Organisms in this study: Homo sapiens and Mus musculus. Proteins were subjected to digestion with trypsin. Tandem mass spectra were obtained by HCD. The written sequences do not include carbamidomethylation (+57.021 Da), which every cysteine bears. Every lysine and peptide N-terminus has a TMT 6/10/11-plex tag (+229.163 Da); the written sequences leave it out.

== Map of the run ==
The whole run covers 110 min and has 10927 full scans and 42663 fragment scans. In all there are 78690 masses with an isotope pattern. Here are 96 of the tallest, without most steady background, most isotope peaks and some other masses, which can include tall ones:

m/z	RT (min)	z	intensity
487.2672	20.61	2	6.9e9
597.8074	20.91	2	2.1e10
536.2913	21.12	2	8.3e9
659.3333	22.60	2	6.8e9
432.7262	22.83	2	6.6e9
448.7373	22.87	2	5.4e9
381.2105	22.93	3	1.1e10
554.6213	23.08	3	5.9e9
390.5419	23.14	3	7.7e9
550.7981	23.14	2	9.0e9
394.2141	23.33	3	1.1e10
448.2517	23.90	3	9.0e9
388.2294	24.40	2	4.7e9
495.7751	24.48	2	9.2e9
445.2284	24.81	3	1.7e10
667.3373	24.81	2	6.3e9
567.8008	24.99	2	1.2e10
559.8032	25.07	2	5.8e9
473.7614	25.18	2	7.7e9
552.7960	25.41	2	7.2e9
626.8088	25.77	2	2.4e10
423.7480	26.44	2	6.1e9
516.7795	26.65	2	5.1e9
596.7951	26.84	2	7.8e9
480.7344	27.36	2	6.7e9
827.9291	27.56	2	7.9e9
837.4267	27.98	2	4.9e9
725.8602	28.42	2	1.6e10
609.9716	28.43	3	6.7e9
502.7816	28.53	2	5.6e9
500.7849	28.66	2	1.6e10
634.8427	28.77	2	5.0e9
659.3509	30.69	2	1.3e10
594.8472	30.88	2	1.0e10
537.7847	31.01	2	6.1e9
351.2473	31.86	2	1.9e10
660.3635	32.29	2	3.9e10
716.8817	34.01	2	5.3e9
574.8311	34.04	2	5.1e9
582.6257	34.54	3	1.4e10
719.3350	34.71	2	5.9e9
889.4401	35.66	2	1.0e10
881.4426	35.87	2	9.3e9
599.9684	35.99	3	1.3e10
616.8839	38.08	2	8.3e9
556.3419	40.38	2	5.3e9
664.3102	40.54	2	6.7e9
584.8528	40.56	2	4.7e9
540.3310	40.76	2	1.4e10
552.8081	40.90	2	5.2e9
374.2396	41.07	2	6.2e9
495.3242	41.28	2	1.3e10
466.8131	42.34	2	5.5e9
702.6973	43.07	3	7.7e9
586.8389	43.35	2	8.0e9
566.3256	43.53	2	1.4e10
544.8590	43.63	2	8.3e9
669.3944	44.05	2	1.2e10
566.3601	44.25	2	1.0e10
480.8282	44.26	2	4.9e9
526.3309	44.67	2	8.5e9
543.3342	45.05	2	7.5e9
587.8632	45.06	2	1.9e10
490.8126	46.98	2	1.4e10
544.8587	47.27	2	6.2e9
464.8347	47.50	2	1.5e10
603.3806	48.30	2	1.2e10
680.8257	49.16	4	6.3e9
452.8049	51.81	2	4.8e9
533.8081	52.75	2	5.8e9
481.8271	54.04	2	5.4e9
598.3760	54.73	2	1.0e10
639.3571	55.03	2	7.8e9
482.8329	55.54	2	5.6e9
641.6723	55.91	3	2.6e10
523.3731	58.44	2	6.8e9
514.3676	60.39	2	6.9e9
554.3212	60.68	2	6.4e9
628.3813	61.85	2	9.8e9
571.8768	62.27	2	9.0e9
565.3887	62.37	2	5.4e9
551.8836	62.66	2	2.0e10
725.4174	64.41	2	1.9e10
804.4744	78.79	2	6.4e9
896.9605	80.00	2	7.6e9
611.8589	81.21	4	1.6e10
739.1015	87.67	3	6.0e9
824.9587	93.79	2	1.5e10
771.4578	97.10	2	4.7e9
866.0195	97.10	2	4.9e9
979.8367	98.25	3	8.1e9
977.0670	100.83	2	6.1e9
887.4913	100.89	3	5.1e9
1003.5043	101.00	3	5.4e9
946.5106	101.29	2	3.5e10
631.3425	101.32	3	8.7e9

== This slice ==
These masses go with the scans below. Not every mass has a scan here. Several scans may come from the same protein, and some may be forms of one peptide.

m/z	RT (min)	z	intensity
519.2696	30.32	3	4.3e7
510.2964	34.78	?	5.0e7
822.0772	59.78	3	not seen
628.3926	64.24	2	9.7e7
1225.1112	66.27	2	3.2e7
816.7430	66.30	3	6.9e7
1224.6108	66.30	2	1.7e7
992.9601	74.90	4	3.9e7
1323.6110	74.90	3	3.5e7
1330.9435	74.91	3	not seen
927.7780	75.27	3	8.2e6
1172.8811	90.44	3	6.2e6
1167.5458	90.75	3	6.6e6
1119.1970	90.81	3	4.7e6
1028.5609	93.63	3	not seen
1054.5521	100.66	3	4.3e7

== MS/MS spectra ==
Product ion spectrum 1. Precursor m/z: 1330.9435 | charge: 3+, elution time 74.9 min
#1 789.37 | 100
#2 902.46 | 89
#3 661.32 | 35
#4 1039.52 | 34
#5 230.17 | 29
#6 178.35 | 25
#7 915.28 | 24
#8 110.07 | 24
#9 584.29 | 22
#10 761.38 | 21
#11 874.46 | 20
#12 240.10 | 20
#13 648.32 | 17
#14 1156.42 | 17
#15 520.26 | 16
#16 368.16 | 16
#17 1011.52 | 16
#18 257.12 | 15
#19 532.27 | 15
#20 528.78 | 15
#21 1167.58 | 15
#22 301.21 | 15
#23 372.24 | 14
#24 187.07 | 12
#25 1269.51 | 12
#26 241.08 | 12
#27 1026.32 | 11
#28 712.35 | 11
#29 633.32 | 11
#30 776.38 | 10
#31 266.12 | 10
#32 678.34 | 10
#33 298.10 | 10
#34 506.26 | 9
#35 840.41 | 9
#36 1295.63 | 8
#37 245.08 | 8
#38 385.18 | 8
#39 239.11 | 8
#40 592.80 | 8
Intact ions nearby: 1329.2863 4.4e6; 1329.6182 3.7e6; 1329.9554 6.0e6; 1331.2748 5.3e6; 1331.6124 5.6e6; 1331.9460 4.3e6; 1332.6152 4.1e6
Best candidate: AACEQLHQQQQQQQEETAAATLLLQGEEEGEED plus a sodium ion in place of a proton (+21.982 Da), site not determined
P(correct): 0.40
Runners-up: something else (confidence 0.60)
Labelled peaks: immonium H = 110.07, int. GE = 187.07, intact tag = 230.17, y2-18 = 245.08, int. QQ = 257.12, int. HQ = 266.12, b1 = 301.21, b2 = 372.24, int. QQQ = 385.18, b7^2 = 520.26, b3 = 532.27, b8^2 = 584.29, a4 = 633.32, b9^2 = 648.32, b4 = 661.32, b10^2 = 712.35, a5 = 761.38, b11^2 = 776.38, b5 = 789.37, b12^2 = 840.41, a6 = 874.46, b6 = 902.46, y8 = 915.28, a7 = 1011.52, y9-17 = 1026.32, b7 = 1039.52, y10 = 1156.42, b8 = 1167.58, y11 = 1269.51, b9 = 1295.63

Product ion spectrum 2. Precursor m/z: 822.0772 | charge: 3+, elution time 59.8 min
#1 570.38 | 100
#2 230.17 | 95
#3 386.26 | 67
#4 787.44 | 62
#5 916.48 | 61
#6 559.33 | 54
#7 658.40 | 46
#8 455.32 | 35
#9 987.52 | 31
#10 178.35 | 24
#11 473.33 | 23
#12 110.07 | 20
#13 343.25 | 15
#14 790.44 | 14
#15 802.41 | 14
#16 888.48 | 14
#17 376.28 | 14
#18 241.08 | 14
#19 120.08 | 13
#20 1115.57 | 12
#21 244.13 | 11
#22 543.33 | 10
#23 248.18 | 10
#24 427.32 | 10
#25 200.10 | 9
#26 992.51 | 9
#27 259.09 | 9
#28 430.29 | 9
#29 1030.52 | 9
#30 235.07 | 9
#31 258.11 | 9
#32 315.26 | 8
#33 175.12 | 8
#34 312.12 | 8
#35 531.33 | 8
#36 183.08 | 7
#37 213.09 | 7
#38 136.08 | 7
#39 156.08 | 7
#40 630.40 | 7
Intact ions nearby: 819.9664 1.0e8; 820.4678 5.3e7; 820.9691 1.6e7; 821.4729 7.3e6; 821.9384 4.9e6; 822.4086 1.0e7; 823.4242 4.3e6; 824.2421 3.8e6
Best candidate: LSEVEEAQEASM[Oxidation]ETDPKP
P(correct): 0.99
Labelled peaks: int. AQ = 200.10, int. DP = 213.09, intact tag = 230.17, int. SM[Oxidation] = 235.07, int. EE-18 = 241.08, int. QE = 258.11, int. EE = 259.09, a1 = 315.26, b1 = 343.25, b2 = 430.29, y2-18 = 455.32, y2 = 473.33, a3 = 531.33, b3 = 559.33, y3 = 570.38, a4 = 630.40, b4 = 658.40, b5 = 787.44, a6 = 888.48, b6 = 916.48, b7 = 987.52, b8 = 1115.57

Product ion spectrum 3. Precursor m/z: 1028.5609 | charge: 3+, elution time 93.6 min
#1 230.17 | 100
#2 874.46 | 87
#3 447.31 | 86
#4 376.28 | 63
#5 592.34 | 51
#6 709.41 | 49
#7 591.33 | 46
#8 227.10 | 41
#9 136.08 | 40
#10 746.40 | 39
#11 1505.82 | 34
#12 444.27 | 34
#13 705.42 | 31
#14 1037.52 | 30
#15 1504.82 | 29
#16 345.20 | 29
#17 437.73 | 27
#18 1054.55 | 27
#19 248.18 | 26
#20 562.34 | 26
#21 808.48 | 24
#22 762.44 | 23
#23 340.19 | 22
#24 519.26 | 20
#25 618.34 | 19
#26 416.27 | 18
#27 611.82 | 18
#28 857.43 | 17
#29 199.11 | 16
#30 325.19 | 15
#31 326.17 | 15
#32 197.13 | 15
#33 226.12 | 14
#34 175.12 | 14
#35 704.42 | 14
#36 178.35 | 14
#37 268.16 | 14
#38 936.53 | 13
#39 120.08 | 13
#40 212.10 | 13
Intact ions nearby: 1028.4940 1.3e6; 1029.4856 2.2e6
Best candidate: none found

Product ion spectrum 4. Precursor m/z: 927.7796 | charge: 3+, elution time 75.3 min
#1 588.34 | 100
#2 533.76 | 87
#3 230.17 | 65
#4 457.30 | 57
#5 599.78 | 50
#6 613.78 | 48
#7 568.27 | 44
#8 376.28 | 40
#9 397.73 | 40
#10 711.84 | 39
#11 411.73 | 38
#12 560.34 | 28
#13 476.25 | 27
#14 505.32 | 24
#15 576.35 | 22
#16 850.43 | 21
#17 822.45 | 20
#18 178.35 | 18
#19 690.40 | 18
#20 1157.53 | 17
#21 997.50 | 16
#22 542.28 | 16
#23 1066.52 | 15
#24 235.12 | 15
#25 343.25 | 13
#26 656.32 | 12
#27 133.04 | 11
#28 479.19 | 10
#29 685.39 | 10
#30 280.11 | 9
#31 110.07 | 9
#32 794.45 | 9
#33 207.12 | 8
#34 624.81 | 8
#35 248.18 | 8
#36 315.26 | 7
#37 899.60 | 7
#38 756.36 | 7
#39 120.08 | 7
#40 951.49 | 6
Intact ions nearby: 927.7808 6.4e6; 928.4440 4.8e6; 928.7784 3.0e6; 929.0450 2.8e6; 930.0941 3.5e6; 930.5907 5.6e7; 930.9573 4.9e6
Best candidate: INMPHEDCITALCFCNAEK
P(correct): 0.99
Labelled peaks: immonium H = 110.07, immonium F = 120.08, immonium C(cam) = 133.04, int. PH-28 = 207.12, intact tag = 230.17, int. PH = 235.12, a1 = 315.26, b1 = 343.25, y1 = 376.28, b5^2 = 411.73, b2 = 457.30, b6^2 = 476.25, int. PHED = 479.19, y2 = 505.32, b7^2 = 533.76, a3 = 560.34, y3 = 576.35, b3 = 588.34, b8^2 = 613.78, b4 = 685.39, y4 = 690.40, b10-18^2 = 711.84, b11^2 = 756.36, a5 = 794.45, b5 = 822.45, y5 = 850.43, b6 = 951.49, y6 = 997.50, b7 = 1066.52, y7 = 1157.53

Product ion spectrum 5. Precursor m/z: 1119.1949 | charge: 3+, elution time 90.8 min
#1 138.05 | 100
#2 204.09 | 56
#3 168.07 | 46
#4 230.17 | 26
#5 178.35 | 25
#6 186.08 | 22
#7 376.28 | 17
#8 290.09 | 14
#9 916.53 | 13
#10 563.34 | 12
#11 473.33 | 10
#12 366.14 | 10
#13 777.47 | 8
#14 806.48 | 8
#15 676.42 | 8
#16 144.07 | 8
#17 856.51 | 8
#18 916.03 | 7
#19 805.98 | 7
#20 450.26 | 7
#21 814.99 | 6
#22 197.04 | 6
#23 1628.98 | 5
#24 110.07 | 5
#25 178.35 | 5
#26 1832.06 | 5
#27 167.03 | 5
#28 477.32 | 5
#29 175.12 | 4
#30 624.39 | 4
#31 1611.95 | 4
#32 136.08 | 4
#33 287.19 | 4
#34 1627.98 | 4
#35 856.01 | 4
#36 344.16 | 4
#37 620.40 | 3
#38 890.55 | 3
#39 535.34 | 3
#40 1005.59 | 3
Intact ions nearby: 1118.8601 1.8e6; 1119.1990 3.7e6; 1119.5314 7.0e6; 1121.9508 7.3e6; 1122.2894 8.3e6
Best candidate: GYLLTLN[Glycan:HexNAc3Hex5NeuGc1]FTK with an M+1 precursor
P(correct): 0.90
Labelled peaks: immonium Y = 136.08, oxonium HexNAc fragment = 138.05, oxonium HexNAc fragment = 144.07, oxonium HexNAc-2H2O = 168.07, oxonium HexNAc-H2O = 186.08, oxonium HexNAc = 204.09, intact tag = 230.17, b1 = 287.19, oxonium NeuGc-H2O = 290.09, oxonium HexHexNAc = 366.14, y1 = 376.28, b2 = 450.26, y2 = 477.32, a3 = 535.34, b3 = 563.34, y3 = 624.39, b4 = 676.42, b5 = 777.47, b6 = 890.55, Y1^2 = 916.03, Y1^2 iso1 = 916.53, Y0 = 1627.98, Y0 iso1 = 1628.98

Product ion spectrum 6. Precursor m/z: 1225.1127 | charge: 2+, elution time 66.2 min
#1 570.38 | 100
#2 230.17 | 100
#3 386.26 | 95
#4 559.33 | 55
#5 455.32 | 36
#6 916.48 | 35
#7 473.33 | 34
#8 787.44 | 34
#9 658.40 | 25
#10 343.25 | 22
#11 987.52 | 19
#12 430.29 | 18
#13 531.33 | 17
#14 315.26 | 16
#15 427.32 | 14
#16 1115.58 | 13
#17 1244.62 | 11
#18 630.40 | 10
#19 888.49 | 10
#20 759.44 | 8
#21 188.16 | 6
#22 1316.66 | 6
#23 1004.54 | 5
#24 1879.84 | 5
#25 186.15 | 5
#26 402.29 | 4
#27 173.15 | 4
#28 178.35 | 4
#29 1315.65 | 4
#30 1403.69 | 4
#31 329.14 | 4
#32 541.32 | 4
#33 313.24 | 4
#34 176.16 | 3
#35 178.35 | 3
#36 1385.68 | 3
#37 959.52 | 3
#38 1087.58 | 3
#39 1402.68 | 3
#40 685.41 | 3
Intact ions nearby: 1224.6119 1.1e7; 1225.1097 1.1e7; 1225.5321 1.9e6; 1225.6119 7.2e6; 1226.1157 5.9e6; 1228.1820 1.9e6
Best candidate: LSEVEEAQEASMETDPKP with an M+1 precursor
P(correct): 0.99
Labelled peaks: intact tag = 230.17, a1 = 315.26, int. EAQ = 329.14, b1 = 343.25, a2 = 402.29, b2 = 430.29, y2-18 = 455.32, y2 = 473.33, a3 = 531.33, b3-18 = 541.32, b3 = 559.33, y3 = 570.38, a4 = 630.40, b4 = 658.40, y4 = 685.41, a5 = 759.44, b5 = 787.44, a6 = 888.49, b6 = 916.48, a7 = 959.52, b7 = 987.52, a8 = 1087.58, b8 = 1115.58, b9 = 1244.62, b10 = 1315.65, b10 iso1 = 1316.66, b11 = 1402.68, b11 iso1 = 1403.69

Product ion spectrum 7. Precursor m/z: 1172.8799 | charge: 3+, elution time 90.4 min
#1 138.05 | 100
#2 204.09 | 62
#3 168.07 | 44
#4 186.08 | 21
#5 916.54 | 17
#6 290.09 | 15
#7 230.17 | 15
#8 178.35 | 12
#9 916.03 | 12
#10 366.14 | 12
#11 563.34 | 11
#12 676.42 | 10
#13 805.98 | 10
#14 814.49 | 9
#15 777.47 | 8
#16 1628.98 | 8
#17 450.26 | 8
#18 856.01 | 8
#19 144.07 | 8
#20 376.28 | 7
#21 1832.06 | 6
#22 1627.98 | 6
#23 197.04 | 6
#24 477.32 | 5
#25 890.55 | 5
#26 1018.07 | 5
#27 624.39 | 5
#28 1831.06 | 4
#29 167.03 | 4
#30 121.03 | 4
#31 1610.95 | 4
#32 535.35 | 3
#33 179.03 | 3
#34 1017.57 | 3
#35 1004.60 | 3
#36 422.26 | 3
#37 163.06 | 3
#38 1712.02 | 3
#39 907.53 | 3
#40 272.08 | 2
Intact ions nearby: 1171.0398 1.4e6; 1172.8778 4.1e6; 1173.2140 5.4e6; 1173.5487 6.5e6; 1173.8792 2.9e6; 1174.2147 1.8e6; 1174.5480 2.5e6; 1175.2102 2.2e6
Best candidate: GYLLTLN[Glycan:HexNAc3Hex6NeuGc1]FTK
P(correct): 0.90
Labelled peaks: oxonium HexNAc fragment = 138.05, oxonium HexNAc fragment = 144.07, oxonium HexNAc-2H2O = 168.07, oxonium HexNAc-H2O = 186.08, oxonium HexNAc = 204.09, intact tag = 230.17, oxonium NeuGc-H2O = 290.09, oxonium HexHexNAc = 366.14, y1 = 376.28, a2 = 422.26, b2 = 450.26, y2 = 477.32, a3 = 535.35, b3 = 563.34, y3 = 624.39, b4 = 676.42, b5 = 777.47, Y0^2 = 814.49, b6 = 890.55, Y1^2 = 916.03, Y1^2 iso1 = 916.54, b7 = 1004.60, Y2^2 = 1017.57, Y2^2 iso1 = 1018.07, Y0 = 1627.98, Y0 iso1 = 1628.98, Y1 = 1831.06, Y1 iso1 = 1832.06

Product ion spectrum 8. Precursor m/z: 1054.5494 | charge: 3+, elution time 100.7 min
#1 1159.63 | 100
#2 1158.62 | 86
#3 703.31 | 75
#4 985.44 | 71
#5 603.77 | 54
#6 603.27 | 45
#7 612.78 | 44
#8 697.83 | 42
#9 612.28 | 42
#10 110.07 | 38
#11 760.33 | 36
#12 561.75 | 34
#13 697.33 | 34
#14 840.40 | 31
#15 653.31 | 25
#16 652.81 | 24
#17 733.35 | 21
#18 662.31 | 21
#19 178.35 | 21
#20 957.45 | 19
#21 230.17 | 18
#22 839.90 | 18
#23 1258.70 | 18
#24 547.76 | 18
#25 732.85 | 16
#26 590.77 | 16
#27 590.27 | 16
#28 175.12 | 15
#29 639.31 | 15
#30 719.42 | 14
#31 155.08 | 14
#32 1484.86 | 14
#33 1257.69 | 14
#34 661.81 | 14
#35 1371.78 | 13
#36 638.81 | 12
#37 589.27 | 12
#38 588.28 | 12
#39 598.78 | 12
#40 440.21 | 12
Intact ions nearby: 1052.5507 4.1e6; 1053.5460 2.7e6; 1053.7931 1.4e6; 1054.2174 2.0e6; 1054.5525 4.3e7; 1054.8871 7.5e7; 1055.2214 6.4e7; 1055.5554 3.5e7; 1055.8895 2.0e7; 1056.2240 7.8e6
Best candidate: DNEDGPQHTVAAVDLLVPGVGELFGGGLR
P(correct): 0.99
Labelled peaks: immonium H = 110.07, int. GP = 155.08, y1 = 175.12, intact tag = 230.17, int. PGVGE = 440.21, b8^2 = 561.75, b3 = 588.28, b9-18^2 = 603.27, b9-18^2 iso1 = 603.77, b9^2 = 612.28, b9^2 iso1 = 612.78, b10-18^2 = 652.81, b10-18^2 iso1 = 653.31, b10^2 = 661.81, b10^2 iso1 = 662.31, b11^2 = 697.33, b11^2 iso1 = 697.83, b4 = 703.31, y7 = 719.42, b12^2 = 732.85, b12^2 iso1 = 733.35, b5 = 760.33, b14^2 = 839.90, b14^2 iso1 = 840.40, a7 = 957.45, b7 = 985.44, y12 = 1158.62, y12 iso1 = 1159.63, y13 = 1257.69, y13 iso1 = 1258.70

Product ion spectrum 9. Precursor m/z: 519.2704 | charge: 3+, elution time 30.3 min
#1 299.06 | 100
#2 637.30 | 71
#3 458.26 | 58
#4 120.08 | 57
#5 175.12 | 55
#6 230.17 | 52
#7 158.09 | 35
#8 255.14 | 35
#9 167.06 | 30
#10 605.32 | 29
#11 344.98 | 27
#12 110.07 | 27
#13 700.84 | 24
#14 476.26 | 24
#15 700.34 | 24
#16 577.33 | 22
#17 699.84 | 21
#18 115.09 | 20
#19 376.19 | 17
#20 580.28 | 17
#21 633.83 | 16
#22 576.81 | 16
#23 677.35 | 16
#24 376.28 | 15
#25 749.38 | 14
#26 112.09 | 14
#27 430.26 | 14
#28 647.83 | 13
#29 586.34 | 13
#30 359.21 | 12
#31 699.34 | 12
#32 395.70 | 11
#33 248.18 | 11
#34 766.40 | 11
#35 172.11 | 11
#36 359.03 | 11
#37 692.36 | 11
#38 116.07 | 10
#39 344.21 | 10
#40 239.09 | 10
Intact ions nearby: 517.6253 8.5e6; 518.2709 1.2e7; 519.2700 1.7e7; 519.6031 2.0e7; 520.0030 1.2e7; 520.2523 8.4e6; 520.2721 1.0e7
Best candidate: GGNFSGR[Methyl]GGFGGSR
P(correct): 0.90
Labelled peaks: immonium R-17 = 112.09, immonium F = 120.08, y1-17 = 158.09, y1 = 175.12, intact tag = 230.17, b2 = 344.21, y4 = 376.19, y8-17^2 = 395.70, a3 = 430.26, b3 = 458.26, a4 = 577.33, y6 = 580.28, b4 = 605.32, y7 = 637.30, b12^2 = 647.83, b5 = 692.36, b6 = 749.38

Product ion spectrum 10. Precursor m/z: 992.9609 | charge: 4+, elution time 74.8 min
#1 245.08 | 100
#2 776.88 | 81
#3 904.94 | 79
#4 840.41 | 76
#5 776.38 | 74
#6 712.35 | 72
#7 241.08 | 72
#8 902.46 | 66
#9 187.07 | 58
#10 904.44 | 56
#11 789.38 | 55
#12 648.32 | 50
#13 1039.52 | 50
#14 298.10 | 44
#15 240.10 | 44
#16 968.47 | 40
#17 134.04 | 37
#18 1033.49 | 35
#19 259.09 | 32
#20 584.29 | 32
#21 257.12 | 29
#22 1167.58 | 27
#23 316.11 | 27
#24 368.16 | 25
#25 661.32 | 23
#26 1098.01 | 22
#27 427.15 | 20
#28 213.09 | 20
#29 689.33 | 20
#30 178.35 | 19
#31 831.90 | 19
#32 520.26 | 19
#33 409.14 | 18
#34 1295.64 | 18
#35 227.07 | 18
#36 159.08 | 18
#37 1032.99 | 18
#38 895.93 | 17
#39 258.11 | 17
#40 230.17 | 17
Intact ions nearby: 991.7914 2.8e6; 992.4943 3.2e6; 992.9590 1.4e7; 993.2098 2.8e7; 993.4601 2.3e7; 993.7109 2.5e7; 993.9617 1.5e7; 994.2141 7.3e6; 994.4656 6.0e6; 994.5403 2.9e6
Best candidate: AACEQLHQQQQQQQEETAAATLLLQGEEEGEED
P(correct): 0.90
Labelled peaks: y1 = 134.04, int. GE-28 = 159.08, int. GE = 187.07, intact tag = 230.17, int. EQ-18 = 240.10, int. EE-18 = 241.08, y2-18 = 245.08, int. QQ = 257.12, int. EQ = 258.11, int. EE = 259.09, int. GEE-18 = 298.10, int. GEE = 316.11, b7^2 = 520.26, b8^2 = 584.29, b9^2 = 648.32, b4 = 661.32, b10^2 = 712.35, b11^2 = 776.38, b11^2 iso1 = 776.88, b5 = 789.38, b12-17^2 = 831.90, b12^2 = 840.41, b13-17^2 = 895.93, b6 = 902.46, b13^2 = 904.44, b13^2 iso1 = 904.94, b14^2 = 968.47, b15^2 = 1032.99, b15^2 iso1 = 1033.49, b7 = 1039.52, b8 = 1167.58, b9 = 1295.64

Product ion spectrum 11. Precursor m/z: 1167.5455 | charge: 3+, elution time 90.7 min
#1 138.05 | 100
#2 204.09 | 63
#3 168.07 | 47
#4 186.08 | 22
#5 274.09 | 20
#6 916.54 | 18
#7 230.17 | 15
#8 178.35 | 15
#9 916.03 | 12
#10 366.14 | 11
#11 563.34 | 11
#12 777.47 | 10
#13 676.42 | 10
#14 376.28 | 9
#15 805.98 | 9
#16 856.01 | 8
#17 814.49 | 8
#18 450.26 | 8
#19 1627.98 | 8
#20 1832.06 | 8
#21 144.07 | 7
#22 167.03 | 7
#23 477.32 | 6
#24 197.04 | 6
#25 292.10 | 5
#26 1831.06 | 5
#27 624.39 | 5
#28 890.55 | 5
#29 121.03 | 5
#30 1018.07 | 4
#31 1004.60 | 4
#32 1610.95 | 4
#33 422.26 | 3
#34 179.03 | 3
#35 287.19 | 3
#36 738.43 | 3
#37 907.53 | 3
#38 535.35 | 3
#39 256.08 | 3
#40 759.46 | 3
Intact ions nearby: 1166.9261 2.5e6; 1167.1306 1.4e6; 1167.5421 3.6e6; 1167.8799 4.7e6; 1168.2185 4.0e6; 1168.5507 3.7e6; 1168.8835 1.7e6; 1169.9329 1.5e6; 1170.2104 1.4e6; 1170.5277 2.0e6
Best candidate: GYLLTLN[Glycan:HexNAc3Hex6NeuAc1]FTK
P(correct): 0.90
Labelled peaks: oxonium HexNAc fragment = 138.05, oxonium HexNAc fragment = 144.07, oxonium HexNAc-2H2O = 168.07, oxonium HexNAc-H2O = 186.08, oxonium HexNAc = 204.09, intact tag = 230.17, oxonium NeuAc-H2O = 274.09, b1 = 287.19, oxonium NeuAc = 292.10, oxonium HexHexNAc = 366.14, y1 = 376.28, a2 = 422.26, b2 = 450.26, y2 = 477.32, a3 = 535.35, b3 = 563.34, y3 = 624.39, b4 = 676.42, y4 = 738.43, b5-18 = 759.46, b5 = 777.47, Y0^2 = 814.49, b6 = 890.55, Y1^2 = 916.03, Y1^2 iso1 = 916.54, b7 = 1004.60, Y0 = 1627.98, Y1 = 1831.06, Y1 iso1 = 1832.06

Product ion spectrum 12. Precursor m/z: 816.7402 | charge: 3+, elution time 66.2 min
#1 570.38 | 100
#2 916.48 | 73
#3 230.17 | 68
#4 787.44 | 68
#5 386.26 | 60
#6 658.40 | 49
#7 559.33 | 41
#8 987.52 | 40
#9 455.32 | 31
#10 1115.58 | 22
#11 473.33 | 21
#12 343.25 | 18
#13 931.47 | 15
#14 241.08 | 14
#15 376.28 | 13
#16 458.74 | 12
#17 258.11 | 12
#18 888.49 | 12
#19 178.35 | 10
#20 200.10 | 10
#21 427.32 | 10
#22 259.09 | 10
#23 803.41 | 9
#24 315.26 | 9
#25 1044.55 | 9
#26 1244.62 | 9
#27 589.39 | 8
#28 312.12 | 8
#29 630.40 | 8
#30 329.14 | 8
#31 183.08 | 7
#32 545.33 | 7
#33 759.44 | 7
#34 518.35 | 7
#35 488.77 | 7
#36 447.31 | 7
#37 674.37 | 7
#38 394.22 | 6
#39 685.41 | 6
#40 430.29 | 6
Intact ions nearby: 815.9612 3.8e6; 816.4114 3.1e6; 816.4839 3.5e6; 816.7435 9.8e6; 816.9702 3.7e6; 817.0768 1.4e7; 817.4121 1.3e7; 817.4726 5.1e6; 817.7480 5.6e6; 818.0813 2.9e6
Against scan 2, this peptide measures about 16.01 Da lighter. The peaks in common include scan 2's b3, b4, b5, b6, b7, b8, y2 and y3.
Best candidate: LSEVEEAQEASMETDPKP
P(correct): 0.99
Labelled peaks: int. AQ = 200.10, intact tag = 230.17, int. EE-18 = 241.08, int. QE = 258.11, int. EE = 259.09, a1 = 315.26, int. EAQ = 329.14, b1 = 343.25, b2 = 430.29, y2-18 = 455.32, y2 = 473.33, b3 = 559.33, y3 = 570.38, a4 = 630.40, b4 = 658.40, y4 = 685.41, a5 = 759.44, b5 = 787.44, a6 = 888.49, b6 = 916.48, b7 = 987.52, b8 = 1115.58, b9 = 1244.62

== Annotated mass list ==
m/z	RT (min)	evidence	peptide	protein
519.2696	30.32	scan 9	GGNFSGR[Methyl]GGFGGSR	HNRNPA1 (or a close relative)
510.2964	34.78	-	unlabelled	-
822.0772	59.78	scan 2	LSEVEEAQEASM[Oxidation]ETDPKP	THOC7
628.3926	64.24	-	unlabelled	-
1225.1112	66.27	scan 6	LSEVEEAQEASMETDPKP with an M+1 precursor	THOC7
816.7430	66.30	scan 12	LSEVEEAQEASMETDPKP	THOC7
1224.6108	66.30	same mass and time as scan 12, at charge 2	LSEVEEAQEASMETDPKP	THOC7
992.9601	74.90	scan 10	AACEQLHQQQQQQQEETAAATLLLQGEEEGEED	PURA
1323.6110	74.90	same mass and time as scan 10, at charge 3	AACEQLHQQQQQQQEETAAATLLLQGEEEGEED	PURA
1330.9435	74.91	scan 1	AACEQLHQQQQQQQEETAAATLLLQGEEEGEED with a sodium ion in place of a proton (+21.982 Da) (unlocalised) (only a guess)	PURA, if the peptide is right
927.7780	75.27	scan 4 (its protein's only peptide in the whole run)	INMPHEDCITALCFCNAEK	WDR75 (rests on one peptide)
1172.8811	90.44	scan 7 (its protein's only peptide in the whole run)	GYLLTLN[Glycan:HexNAc3Hex6NeuGc1]FTK	Lamp1 (rests on one peptide)
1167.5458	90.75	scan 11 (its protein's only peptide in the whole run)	GYLLTLN[Glycan:HexNAc3Hex6NeuAc1]FTK	Lamp1 (rests on one peptide)
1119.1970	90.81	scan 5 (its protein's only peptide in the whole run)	GYLLTLN[Glycan:HexNAc3Hex5NeuGc1]FTK with an M+1 precursor	Lamp1 (rests on one peptide)
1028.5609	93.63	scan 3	unlabelled	-
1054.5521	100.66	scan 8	DNEDGPQHTVAAVDLLVPGVGELFGGGLR	NARS2